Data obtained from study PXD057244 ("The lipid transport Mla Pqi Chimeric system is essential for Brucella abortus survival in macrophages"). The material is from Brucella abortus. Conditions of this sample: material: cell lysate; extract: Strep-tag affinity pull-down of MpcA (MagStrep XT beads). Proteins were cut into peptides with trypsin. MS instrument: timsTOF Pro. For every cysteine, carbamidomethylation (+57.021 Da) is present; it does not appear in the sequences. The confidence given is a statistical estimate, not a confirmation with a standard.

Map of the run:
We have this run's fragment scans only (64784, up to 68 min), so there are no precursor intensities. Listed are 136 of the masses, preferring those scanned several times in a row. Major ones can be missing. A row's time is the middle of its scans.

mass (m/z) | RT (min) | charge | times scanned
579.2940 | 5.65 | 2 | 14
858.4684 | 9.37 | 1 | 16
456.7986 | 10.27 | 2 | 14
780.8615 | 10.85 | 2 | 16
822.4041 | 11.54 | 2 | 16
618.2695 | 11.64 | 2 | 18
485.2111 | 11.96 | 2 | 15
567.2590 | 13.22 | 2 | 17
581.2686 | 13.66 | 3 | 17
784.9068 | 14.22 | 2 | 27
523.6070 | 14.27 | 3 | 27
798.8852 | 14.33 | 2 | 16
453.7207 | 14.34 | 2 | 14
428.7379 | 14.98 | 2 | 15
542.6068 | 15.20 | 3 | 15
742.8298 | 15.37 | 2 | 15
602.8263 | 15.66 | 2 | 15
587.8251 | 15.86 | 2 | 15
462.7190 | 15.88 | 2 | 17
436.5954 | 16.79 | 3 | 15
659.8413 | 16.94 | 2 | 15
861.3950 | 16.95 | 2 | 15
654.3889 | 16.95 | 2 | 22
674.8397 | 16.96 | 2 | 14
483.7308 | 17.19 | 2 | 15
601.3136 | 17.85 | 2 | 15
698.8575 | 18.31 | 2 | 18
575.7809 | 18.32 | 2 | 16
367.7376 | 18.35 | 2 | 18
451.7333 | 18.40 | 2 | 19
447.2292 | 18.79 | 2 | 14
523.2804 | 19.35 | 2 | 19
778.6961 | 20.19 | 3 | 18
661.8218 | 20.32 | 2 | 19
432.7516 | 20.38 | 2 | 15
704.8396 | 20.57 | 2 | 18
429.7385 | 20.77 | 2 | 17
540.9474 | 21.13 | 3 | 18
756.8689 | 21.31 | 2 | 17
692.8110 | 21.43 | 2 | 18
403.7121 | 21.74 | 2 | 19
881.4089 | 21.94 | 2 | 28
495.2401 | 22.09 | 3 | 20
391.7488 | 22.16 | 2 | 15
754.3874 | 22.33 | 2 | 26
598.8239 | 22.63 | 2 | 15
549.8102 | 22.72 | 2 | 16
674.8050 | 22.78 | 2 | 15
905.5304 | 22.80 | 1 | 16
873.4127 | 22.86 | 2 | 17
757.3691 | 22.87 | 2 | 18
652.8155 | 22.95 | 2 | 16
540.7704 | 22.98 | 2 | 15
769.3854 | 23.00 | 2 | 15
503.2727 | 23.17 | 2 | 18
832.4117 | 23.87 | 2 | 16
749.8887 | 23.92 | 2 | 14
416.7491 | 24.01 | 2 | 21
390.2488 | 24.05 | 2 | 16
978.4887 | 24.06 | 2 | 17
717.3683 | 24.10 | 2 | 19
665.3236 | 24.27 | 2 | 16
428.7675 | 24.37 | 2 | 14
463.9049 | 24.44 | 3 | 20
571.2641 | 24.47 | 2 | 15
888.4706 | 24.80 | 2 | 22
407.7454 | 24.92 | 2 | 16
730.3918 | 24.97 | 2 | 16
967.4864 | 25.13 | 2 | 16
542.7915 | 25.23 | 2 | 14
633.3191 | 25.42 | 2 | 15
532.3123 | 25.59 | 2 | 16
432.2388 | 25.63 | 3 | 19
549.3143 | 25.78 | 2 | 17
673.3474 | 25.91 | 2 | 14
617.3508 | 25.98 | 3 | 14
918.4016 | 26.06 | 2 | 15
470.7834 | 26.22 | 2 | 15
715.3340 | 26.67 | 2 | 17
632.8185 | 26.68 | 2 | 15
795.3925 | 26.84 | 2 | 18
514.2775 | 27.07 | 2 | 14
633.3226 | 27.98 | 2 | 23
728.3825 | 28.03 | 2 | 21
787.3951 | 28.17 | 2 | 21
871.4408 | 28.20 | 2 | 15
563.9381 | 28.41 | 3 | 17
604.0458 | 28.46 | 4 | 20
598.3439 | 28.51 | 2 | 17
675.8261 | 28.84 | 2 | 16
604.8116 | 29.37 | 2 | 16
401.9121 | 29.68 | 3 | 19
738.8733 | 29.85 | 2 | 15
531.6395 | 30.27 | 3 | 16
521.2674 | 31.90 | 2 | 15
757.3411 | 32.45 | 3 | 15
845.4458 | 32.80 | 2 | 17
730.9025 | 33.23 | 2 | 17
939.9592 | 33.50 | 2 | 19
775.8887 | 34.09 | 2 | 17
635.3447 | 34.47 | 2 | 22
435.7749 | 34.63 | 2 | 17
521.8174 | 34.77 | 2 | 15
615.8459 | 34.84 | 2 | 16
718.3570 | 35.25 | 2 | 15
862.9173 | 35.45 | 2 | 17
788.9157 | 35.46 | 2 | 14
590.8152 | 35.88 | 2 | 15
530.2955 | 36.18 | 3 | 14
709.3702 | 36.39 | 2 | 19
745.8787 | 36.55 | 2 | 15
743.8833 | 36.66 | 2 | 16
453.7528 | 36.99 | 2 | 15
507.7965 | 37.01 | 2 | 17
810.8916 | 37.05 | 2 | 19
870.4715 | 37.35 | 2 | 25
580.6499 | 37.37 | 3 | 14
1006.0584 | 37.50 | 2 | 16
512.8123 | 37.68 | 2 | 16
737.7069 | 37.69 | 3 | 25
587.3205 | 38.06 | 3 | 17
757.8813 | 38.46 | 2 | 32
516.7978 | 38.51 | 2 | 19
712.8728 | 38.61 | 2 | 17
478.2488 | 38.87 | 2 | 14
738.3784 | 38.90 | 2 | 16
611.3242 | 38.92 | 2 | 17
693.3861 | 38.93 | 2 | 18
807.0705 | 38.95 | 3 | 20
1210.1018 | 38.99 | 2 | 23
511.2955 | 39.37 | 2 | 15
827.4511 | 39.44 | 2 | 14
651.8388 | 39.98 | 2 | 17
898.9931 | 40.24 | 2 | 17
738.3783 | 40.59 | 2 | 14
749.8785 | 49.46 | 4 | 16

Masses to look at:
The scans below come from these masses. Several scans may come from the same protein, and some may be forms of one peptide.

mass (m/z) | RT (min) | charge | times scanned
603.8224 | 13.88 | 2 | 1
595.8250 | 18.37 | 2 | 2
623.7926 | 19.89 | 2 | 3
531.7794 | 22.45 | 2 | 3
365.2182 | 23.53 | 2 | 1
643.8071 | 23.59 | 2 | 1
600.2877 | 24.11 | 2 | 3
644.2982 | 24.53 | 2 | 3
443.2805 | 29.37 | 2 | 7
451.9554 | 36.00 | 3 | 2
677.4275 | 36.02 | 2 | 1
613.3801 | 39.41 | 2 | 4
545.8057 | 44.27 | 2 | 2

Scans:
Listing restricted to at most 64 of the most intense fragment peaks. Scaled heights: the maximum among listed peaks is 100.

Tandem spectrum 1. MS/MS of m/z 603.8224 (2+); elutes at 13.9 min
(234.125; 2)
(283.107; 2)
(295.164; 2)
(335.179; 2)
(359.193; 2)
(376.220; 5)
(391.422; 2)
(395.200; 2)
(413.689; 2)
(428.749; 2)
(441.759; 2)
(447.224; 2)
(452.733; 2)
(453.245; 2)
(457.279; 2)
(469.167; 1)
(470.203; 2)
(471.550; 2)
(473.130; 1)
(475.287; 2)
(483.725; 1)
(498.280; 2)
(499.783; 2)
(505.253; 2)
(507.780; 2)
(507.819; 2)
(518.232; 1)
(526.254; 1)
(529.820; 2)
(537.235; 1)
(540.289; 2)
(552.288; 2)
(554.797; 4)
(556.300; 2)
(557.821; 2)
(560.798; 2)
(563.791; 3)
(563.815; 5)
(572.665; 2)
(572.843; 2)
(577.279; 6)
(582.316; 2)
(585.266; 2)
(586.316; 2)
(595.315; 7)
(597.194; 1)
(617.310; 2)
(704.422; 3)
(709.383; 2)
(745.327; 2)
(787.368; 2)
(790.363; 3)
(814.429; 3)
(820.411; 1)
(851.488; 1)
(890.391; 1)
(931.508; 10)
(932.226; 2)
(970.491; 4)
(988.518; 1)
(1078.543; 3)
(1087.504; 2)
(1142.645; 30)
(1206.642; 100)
Annotated peaks: 376.22 = y4, 475.29 = y5, 931.51 = y9, 1078.54 = y10, 359.19 = y4-NH3, 457.28 = y5-H2O, 586.32 = y6-H2O, 814.43 = y8-H2O, 595.32 = precursor-NH3++, 1206.64 = precursor
Rank 1: KM(ox)VEVEVTGAK (90%)
From: Arginine biosynthesis bifunctional protein ArgJ (argJ, Q57AV8)

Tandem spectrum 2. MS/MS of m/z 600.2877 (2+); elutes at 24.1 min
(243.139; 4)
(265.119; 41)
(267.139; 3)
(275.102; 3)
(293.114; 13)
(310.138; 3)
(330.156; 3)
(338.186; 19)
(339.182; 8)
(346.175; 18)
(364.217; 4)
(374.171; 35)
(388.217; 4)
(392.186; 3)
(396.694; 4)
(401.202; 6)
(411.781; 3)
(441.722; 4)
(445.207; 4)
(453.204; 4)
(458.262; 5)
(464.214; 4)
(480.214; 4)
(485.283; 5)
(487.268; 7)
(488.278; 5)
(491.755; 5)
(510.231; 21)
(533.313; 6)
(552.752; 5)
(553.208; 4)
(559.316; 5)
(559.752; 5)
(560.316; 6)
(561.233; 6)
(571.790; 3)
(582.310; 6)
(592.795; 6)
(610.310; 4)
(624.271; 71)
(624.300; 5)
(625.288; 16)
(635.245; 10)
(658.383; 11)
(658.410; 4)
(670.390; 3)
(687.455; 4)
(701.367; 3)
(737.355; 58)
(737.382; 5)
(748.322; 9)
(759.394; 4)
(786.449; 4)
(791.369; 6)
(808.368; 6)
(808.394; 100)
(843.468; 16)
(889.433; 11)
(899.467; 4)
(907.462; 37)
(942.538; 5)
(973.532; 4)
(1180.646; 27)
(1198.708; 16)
Annotated peaks: 338.19 = y2, 453.20 = y3, 510.23 = y4, 624.27 = y5, 737.36 = y6, 808.39 = y7, 907.46 = y8, 293.11 = b2, 392.19 = b3, 791.37 = y7-NH3, 275.10 = b2-H2O, 374.17 = b3-H2O, 445.21 = b4-H2O, 265.12 = a2
Rank 1: EYVAINGDYR (99%)
From: Arginine biosynthesis bifunctional protein ArgJ (argJ, Q57AV8)

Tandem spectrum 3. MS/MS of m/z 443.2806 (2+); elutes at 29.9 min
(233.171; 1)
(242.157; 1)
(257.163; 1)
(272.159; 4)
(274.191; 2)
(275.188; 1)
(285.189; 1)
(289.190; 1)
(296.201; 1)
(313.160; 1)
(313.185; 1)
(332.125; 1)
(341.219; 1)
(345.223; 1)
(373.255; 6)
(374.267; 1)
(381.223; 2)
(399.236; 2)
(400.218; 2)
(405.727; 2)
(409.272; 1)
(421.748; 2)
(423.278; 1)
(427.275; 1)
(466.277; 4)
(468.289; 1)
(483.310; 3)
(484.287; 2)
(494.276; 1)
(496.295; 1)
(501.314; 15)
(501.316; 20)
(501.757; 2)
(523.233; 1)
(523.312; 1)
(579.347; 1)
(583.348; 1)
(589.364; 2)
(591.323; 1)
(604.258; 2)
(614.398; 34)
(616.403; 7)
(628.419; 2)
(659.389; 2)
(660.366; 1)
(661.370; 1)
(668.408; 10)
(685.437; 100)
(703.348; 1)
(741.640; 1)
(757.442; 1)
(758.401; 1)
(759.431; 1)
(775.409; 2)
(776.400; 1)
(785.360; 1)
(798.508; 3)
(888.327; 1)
Annotated peaks: 274.19 = y2, 373.26 = y3, 501.31 = y4, 614.40 = y5, 685.44 = y6, 798.51 = y7, 272.16 = b3, 257.16 = y2-NH3, 484.29 = y4-NH3, 668.41 = y6-NH3, 313.19 = int(ALQ), 341.22 = int(LQV)
Rank 1: SLALQVVR (99%)
From: Arginine biosynthesis bifunctional protein ArgJ (argJ, Q57AV8)

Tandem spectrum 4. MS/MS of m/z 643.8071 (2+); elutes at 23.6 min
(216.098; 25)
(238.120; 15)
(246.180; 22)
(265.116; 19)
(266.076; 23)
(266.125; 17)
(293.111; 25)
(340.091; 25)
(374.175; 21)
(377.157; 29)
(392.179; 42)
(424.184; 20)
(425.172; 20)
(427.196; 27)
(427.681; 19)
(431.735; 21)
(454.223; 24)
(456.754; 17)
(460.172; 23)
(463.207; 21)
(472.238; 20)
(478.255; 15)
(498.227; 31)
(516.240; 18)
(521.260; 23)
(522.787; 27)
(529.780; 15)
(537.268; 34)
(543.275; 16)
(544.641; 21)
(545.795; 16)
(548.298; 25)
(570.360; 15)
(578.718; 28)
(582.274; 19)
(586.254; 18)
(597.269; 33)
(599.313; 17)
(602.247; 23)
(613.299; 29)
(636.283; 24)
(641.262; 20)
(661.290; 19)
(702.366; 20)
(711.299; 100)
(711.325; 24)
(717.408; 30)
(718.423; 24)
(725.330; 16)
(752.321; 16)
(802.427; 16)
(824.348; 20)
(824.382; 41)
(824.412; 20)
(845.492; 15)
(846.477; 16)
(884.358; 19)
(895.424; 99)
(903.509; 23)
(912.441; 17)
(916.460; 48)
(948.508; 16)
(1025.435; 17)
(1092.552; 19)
Relative to scan 2, the neutral mass is about 87.04 Da heavier. Shared peaks include that scan's b2 and b3. Moved by the same mass: that scan's y5 to 711.30 (y6 here), y6 to 824.38 (y7 here), y7 to 895.42 (y8 here).
Annotated peaks: 711.30 = y6, 824.38 = y7, 895.42 = y8, 293.11 = b2, 392.18 = b3, 582.27 = b10-H2O++, 265.12 = a2
Rank 1: EYVAINGDYRS (99%)
From: Arginine biosynthesis bifunctional protein ArgJ (argJ, Q57AV8)

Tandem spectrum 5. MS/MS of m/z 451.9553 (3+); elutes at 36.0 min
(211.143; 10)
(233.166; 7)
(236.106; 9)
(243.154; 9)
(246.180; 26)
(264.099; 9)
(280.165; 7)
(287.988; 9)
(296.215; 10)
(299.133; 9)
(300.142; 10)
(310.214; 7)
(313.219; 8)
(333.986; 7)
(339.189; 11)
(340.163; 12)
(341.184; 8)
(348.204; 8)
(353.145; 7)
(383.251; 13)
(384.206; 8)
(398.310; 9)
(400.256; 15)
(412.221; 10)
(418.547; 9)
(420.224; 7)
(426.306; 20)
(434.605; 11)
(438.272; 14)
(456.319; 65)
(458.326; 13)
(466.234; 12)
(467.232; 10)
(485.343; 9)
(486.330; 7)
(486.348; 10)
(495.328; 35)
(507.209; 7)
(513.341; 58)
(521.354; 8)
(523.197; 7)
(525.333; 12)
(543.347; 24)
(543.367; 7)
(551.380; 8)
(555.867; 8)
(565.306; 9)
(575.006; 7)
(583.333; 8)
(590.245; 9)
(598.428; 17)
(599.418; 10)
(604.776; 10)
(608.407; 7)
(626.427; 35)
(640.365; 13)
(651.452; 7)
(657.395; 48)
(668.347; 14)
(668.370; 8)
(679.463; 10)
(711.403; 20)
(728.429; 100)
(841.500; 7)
Annotated peaks: 246.18 = y2, 456.32 = y4, 543.35 = y5, 657.40 = y6, 728.43 = y7, 841.50 = y8, 313.22 = b3, 426.31 = b4, 513.34 = b5, 626.43 = b6, 525.33 = y5-H2O, 640.37 = y6-NH3, 711.40 = y7-NH3, 495.33 = b5-H2O, 608.41 = b6-H2O, 679.46 = b7-H2O, 398.31 = a4, 485.34 = a5, 598.43 = a6, 211.14 = int(PL), 299.13 = int(NSP), 310.21 = int(PLV), 412.22 = int(NSPL)
Rank 1: KIALSIANSPLVK (99%)
From: Arginine biosynthesis bifunctional protein ArgJ (argJ, Q57AV8)

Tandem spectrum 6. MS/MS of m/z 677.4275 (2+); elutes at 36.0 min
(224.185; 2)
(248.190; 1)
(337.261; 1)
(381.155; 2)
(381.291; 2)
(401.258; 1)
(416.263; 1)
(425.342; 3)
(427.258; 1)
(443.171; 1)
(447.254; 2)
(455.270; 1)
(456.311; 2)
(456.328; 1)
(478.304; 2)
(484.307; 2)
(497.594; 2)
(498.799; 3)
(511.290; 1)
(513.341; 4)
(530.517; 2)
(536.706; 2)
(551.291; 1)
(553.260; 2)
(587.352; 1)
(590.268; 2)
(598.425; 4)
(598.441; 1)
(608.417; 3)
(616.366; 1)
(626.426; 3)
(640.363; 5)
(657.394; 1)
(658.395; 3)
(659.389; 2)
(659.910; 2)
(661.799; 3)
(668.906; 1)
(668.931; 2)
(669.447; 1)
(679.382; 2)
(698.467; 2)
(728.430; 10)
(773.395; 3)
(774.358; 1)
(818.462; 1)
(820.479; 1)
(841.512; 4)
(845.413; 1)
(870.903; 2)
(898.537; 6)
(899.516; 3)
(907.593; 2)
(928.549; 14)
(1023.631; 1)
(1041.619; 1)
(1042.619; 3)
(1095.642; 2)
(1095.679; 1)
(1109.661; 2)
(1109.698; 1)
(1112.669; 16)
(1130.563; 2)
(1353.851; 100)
Same neutral mass as scan 5, at another charge and at about the same time. The peaks in common include scan 5's b5, b6, y6, y7 and y8.
Annotated peaks: 657.39 = y6, 728.43 = y7, 841.51 = y8, 928.55 = y9, 1112.67 = y11, 513.34 = b5, 626.43 = b6, 898.54 = b9, 640.36 = y6-NH3, 1023.63 = y10-H2O, 1095.64 = y11-NH3, 608.42 = b6-H2O, 598.43 = a6, 668.91 = precursor-NH3++, 1353.85 = precursor
Rank 1: KIALSIANSPLVK (99%)
From: Arginine biosynthesis bifunctional protein ArgJ (argJ, Q57AV8)

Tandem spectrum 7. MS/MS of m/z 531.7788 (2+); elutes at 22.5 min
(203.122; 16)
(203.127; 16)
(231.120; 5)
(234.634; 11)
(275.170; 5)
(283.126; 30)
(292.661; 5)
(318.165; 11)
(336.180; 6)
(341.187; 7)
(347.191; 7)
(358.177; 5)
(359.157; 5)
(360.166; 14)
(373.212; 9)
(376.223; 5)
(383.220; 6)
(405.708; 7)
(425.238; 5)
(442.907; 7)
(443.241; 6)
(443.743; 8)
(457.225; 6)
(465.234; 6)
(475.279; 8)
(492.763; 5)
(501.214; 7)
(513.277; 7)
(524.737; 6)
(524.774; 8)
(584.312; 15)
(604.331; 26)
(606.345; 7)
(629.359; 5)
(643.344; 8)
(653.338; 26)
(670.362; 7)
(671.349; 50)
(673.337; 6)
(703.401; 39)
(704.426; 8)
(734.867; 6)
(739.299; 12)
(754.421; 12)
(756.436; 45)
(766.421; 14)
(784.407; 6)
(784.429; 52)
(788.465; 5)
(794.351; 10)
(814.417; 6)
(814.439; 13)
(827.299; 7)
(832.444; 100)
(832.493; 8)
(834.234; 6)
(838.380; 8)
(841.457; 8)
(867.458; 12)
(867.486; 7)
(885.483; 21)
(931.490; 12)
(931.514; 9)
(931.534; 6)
Compared with scan 1, the neutral mass is about 144.09 Da lighter. Recurring here: that scan's y4, y5 and y9.
Annotated peaks: 275.17 = y3, 376.22 = y4, 475.28 = y5, 604.33 = y6, 703.40 = y7, 832.44 = y8, 931.51 = y9, 231.12 = b2, 360.17 = b3, 814.44 = y8-H2O, 203.12 = a2
Rank 1: MVEVEVTGAK (99%)
From: Arginine biosynthesis bifunctional protein ArgJ (argJ, Q57AV8)

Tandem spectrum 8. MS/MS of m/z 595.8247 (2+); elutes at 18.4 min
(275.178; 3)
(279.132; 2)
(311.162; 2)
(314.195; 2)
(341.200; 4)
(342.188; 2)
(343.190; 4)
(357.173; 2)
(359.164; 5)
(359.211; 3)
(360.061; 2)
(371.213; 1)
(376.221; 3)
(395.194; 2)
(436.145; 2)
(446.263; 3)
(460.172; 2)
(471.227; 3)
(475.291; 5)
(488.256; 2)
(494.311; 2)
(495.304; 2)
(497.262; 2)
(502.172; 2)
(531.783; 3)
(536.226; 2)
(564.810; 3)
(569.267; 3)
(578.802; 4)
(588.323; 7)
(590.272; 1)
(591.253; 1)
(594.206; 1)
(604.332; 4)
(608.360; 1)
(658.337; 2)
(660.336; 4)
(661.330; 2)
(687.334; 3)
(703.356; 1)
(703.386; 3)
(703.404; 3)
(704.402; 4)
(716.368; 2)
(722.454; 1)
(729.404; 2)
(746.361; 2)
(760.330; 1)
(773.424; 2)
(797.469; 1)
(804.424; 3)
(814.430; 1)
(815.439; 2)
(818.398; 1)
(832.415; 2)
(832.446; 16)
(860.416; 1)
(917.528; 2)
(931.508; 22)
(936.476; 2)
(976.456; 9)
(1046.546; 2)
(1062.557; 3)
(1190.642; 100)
Against scan 1, this peptide measures about 16.00 Da lighter. Shared peaks include that scan's y4, y5 and y9. Moved by the same mass: scan 1's y10 to 1062.56.
Annotated peaks: 376.22 = y4, 475.29 = y5, 604.33 = y6, 703.40 = y7, 832.45 = y8, 931.51 = y9, 1062.56 = y10, 531.78 = y10++, 359.21 = b3, 488.26 = b4, 716.37 = b6, 815.44 = b7, 814.43 = y8-H2O, 341.20 = b3-H2O, 342.19 = b3-NH3, 471.23 = b4-NH3
Rank 1: KMVEVEVTGAK (99%)
From: Arginine biosynthesis bifunctional protein ArgJ (argJ, Q57AV8)

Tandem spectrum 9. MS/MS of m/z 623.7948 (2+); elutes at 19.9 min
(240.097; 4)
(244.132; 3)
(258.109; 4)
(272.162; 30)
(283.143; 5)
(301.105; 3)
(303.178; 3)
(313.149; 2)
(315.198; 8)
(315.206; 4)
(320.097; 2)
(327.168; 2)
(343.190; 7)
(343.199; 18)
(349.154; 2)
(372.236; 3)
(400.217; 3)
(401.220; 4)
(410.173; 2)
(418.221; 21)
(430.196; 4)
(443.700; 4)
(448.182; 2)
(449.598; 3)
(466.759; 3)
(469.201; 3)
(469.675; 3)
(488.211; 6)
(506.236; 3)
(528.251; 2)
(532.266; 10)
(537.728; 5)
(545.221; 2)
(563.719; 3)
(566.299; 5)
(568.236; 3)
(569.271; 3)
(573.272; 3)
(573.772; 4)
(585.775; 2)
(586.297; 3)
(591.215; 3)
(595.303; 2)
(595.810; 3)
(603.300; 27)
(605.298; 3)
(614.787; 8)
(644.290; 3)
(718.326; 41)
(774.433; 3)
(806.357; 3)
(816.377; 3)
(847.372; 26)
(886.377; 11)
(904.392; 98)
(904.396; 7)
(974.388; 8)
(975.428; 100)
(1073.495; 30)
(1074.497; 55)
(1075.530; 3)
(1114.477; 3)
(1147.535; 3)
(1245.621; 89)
Annotated peaks: 418.22 = y3, 532.27 = y4, 603.30 = y5, 718.33 = y6, 847.37 = y7, 904.39 = y8, 975.43 = y9, 1074.50 = y10, 573.27 = y11++, 272.16 = b3, 343.20 = b4, 400.22 = b5, 644.29 = b7, 886.38 = y8-H2O, 443.70 = y8-H2O++, 315.21 = a4, 614.79 = precursor-H2O++, 240.10 = int(AGE-H2O), 258.11 = int(AGE), 573.77 = y11++ M+1
Rank 1: TAVAGEDANWGR (99%)
From: Arginine biosynthesis bifunctional protein ArgJ (argJ, Q57AV8)

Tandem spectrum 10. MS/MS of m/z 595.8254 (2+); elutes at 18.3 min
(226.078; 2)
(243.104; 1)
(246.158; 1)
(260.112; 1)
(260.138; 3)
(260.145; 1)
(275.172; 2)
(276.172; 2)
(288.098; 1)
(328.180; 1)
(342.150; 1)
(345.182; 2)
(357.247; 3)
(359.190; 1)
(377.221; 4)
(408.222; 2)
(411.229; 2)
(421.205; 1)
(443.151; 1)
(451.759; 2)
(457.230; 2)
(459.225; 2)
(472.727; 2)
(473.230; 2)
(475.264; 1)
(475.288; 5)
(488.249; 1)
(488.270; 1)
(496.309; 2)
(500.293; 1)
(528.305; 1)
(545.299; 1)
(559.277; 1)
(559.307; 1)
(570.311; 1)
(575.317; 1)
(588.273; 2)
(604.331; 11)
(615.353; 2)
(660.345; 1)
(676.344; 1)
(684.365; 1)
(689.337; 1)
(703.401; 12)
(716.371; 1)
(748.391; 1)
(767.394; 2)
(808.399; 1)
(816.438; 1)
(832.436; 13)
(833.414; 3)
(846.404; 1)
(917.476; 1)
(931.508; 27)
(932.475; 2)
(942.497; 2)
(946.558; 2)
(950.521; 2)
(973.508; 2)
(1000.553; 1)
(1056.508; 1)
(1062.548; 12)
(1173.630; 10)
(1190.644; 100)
The same precursor as scan 8 and at about the same time. Shared peaks include scan 8's b4, b6, y5, y6, y7, y8, y9 and y10.
Annotated peaks: 275.17 = y3, 475.29 = y5, 604.33 = y6, 703.40 = y7, 832.44 = y8, 931.51 = y9, 1062.55 = y10, 260.15 = b2, 488.25 = b4, 716.37 = b6, 408.22 = b7++, 973.51 = b9, 359.19 = y4-NH3, 1190.64 = precursor, 457.23 = int(VEVE), 459.23 = int(MVEV)
Rank 1: KMVEVEVTGAK (99%)
From: Arginine biosynthesis bifunctional protein ArgJ (argJ, Q57AV8)

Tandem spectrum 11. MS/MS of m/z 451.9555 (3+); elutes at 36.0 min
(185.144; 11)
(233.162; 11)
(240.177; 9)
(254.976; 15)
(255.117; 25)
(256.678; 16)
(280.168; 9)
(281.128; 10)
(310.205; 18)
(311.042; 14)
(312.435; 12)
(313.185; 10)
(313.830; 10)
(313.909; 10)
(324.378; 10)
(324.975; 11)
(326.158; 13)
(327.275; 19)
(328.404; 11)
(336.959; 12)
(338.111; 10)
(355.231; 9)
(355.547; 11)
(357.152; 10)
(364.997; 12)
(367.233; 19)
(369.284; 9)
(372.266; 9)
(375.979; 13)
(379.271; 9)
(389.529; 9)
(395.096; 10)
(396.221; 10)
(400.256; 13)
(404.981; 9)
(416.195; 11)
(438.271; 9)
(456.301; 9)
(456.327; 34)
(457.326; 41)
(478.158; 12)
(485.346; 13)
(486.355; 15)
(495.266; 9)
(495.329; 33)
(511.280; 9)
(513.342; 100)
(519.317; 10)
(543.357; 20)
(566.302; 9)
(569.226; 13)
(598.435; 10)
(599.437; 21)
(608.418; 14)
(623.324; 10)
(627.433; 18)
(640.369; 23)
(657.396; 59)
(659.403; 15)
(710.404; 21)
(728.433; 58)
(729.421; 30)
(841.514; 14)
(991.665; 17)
The same precursor as scan 5 and at about the same time. Shared peaks include that scan's b5, y4, y5, y6, y7 and y8.
Annotated peaks: 456.33 = y4, 543.36 = y5, 657.40 = y6, 728.43 = y7, 841.51 = y8, 513.34 = b5, 640.37 = y6-NH3, 495.33 = b5-H2O, 608.42 = b6-H2O, 485.35 = a5
Rank 1: KIALSIANSPLVK (90%)
From: Arginine biosynthesis bifunctional protein ArgJ (argJ, Q57AV8)

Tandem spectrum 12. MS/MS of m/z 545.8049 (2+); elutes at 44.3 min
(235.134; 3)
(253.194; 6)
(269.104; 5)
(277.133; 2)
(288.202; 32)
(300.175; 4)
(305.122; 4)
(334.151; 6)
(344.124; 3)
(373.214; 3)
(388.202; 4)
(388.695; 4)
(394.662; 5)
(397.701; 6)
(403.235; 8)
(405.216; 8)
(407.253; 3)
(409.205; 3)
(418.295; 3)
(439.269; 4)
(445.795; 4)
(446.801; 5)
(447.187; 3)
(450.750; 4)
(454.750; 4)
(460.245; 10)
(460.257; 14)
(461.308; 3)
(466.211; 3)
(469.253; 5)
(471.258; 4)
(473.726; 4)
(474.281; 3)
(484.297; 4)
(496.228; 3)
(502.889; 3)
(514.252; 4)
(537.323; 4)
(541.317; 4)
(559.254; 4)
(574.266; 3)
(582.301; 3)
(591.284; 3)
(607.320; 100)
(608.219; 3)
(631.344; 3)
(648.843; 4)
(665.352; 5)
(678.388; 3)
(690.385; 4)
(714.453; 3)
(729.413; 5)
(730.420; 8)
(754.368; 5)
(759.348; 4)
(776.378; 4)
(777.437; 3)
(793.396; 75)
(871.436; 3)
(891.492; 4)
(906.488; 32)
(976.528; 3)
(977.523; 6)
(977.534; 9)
Annotated peaks: 288.20 = y2, 403.24 = y3, 460.26 = y4, 607.32 = y5, 793.40 = y6, 906.49 = y7, 977.52 = y8, 484.30 = b4, 776.38 = y6-NH3, 388.20 = y6-H2O++, 388.70 = y6-NH3++
Rank 1: LAIWFGDIR (99%)
From: Arginine biosynthesis bifunctional protein ArgJ (argJ, Q57AV8)

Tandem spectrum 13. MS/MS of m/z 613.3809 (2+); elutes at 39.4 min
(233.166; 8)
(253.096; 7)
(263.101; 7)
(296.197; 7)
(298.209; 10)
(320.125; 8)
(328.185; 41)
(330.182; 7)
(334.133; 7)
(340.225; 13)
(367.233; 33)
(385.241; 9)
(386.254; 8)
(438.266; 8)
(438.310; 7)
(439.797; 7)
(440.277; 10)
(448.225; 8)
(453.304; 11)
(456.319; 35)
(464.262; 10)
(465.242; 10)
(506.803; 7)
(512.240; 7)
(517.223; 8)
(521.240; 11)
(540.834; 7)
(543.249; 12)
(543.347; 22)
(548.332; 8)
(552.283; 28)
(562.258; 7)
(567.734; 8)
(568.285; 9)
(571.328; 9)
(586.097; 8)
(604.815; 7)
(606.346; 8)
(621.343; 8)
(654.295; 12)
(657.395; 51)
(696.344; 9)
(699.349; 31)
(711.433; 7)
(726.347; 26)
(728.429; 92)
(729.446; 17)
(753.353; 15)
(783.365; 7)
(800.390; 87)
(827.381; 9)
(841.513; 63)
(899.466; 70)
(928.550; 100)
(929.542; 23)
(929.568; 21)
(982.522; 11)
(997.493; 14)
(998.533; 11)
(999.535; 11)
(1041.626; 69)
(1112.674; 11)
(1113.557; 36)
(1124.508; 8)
Relative to scan 6, this peptide measures about 128.09 Da lighter. Shared peaks include scan 6's y6, y7, y8, y9 and y11. Shifted by that mass: scan 6's b5 to 385.24 (b4 here).
Annotated peaks: 456.32 = y4, 543.35 = y5, 657.40 = y6, 728.43 = y7, 841.51 = y8, 928.55 = y9, 1041.63 = y10, 1112.67 = y11, 298.21 = b3, 385.24 = b4, 438.31 = y4-H2O, 548.33 = y11-NH3++, 367.23 = b4-H2O
Rank 1: IALSIANSPLVK (99%)
From: Arginine biosynthesis bifunctional protein ArgJ (argJ, Q57AV8)

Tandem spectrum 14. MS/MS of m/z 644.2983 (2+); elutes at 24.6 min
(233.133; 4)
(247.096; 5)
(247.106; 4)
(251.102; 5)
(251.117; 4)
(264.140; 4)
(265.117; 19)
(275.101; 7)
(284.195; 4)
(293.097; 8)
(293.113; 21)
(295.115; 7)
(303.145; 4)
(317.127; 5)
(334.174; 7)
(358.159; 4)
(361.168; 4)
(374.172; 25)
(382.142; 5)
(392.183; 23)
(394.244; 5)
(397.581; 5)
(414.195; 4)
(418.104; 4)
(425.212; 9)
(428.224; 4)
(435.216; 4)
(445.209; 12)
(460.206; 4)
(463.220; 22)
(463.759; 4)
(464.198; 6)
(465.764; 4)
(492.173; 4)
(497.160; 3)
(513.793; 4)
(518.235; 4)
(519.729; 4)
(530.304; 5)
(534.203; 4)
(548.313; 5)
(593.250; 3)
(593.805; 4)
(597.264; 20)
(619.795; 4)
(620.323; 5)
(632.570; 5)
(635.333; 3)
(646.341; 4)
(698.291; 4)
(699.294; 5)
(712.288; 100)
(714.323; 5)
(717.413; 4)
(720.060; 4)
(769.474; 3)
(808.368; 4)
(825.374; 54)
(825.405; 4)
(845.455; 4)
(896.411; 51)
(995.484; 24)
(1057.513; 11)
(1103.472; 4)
Relative to scan 4, this peptide measures about 0.98 Da heavier. Shared peaks include that scan's b2 and b3. Moved by the same mass: scan 4's y6 to 712.29, y7 to 825.37, y8 to 896.41.
Annotated peaks: 425.21 = y3, 597.26 = y5, 712.29 = y6, 825.37 = y7, 896.41 = y8, 995.48 = y9, 293.11 = b2, 392.18 = b3, 463.22 = b4, 275.10 = b2-H2O, 374.17 = b3-H2O, 445.21 = b4-H2O, 265.12 = a2, 284.20 = int(VAI), 334.17 = int(YVA)
Rank 1: EYVAIN(deam)GDYRS (99%)
From: Arginine biosynthesis bifunctional protein ArgJ (argJ, Q57AV8)

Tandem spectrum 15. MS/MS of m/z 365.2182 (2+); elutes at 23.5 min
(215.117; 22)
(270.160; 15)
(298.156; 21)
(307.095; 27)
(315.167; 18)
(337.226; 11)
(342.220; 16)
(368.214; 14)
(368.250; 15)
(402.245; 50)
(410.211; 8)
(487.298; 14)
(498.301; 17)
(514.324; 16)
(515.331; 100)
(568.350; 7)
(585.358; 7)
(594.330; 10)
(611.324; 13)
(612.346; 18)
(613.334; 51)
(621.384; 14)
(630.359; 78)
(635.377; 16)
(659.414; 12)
Annotated peaks: 402.25 = y4, 515.33 = y5, 630.36 = y6, 498.30 = b5, 215.12 = y2-NH3, 612.35 = y6-H2O, 613.33 = y6-NH3
Rank 1: VDLGIGR (99%)
From: Arginine biosynthesis bifunctional protein ArgJ (argJ, Q57AV8)

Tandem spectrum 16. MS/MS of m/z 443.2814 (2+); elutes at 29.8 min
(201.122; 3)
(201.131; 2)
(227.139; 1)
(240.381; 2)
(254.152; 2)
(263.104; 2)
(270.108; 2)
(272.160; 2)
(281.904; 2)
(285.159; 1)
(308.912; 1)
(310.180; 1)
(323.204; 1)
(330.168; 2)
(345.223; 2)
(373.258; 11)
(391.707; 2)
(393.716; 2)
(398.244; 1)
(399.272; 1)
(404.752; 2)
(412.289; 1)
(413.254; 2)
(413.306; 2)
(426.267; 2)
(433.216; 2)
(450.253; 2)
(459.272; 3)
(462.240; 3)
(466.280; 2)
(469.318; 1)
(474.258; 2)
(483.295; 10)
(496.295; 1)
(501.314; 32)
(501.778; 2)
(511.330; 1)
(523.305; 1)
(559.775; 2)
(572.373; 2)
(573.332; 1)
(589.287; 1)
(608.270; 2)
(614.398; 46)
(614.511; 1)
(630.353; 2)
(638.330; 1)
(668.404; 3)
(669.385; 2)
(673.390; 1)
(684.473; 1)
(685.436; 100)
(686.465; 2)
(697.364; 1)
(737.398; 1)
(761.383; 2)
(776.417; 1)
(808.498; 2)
The same precursor as scan 3 and at about the same time. The peaks in common include scan 3's b3, y3, y4, y5 and y6.
Annotated peaks: 373.26 = y3, 501.31 = y4, 614.40 = y5, 685.44 = y6, 201.12 = b2, 272.16 = b3, 668.40 = y6-NH3, 254.15 = b3-H2O
Rank 1: SLALQVVR (99%)
From: Arginine biosynthesis bifunctional protein ArgJ (argJ, Q57AV8)

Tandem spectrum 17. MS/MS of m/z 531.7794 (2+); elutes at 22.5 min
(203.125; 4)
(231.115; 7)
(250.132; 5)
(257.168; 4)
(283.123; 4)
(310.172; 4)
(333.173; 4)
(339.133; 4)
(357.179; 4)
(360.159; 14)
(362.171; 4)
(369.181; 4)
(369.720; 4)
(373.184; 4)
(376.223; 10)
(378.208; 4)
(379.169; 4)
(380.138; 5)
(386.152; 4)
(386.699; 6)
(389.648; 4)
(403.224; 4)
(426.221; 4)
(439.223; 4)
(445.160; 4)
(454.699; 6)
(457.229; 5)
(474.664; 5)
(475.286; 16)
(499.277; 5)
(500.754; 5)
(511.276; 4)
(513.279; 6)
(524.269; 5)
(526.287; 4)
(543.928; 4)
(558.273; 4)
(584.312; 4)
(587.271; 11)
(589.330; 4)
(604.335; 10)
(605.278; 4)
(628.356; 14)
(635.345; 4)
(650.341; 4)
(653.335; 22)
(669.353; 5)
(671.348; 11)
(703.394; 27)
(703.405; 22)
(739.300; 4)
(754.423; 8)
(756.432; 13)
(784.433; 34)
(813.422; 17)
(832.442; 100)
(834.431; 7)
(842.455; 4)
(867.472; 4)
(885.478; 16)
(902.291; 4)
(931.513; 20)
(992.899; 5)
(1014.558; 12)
The same precursor as scan 7 and at about the same time. Recurring here: scan 7's b2, b3, y4, y5, y6, y7, y8 and y9.
Annotated peaks: 376.22 = y4, 475.29 = y5, 604.34 = y6, 703.39 = y7, 832.44 = y8, 931.51 = y9, 231.12 = b2, 360.16 = b3, 203.13 = a2, 457.23 = int(VEVE)
Rank 1: MVEVEVTGAK (99%)
From: Arginine biosynthesis bifunctional protein ArgJ (argJ, Q57AV8)

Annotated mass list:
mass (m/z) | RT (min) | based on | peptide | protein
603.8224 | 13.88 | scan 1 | KM(ox)VEVEVTGAK | argJ
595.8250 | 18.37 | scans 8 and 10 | KMVEVEVTGAK | argJ
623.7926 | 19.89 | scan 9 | TAVAGEDANWGR | argJ
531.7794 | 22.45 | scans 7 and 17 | MVEVEVTGAK | argJ
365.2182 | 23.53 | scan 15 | VDLGIGR | argJ
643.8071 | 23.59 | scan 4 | EYVAINGDYRS | argJ
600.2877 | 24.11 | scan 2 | EYVAINGDYR | argJ
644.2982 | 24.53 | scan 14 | EYVAIN(deam)GDYRS | argJ
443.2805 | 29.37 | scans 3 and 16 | SLALQVVR | argJ
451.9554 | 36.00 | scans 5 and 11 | KIALSIANSPLVK | argJ
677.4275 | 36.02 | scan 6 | KIALSIANSPLVK | argJ
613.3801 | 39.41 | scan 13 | IALSIANSPLVK | argJ
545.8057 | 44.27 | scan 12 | LAIWFGDIR | argJ

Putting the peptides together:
- Scans 1, 2, 3, 4, 5, 6, 7, 8, 9, 10, 11, 12, 13, 14, 15, 16 and 17: 10 peptides of Arginine biosynthesis bifunctional protein ArgJ (argJ, Q57AV8). These scans cover residues 275-282, 289-299, 306-330, 347-355, 384-390 and 403-413 of its 413 residues.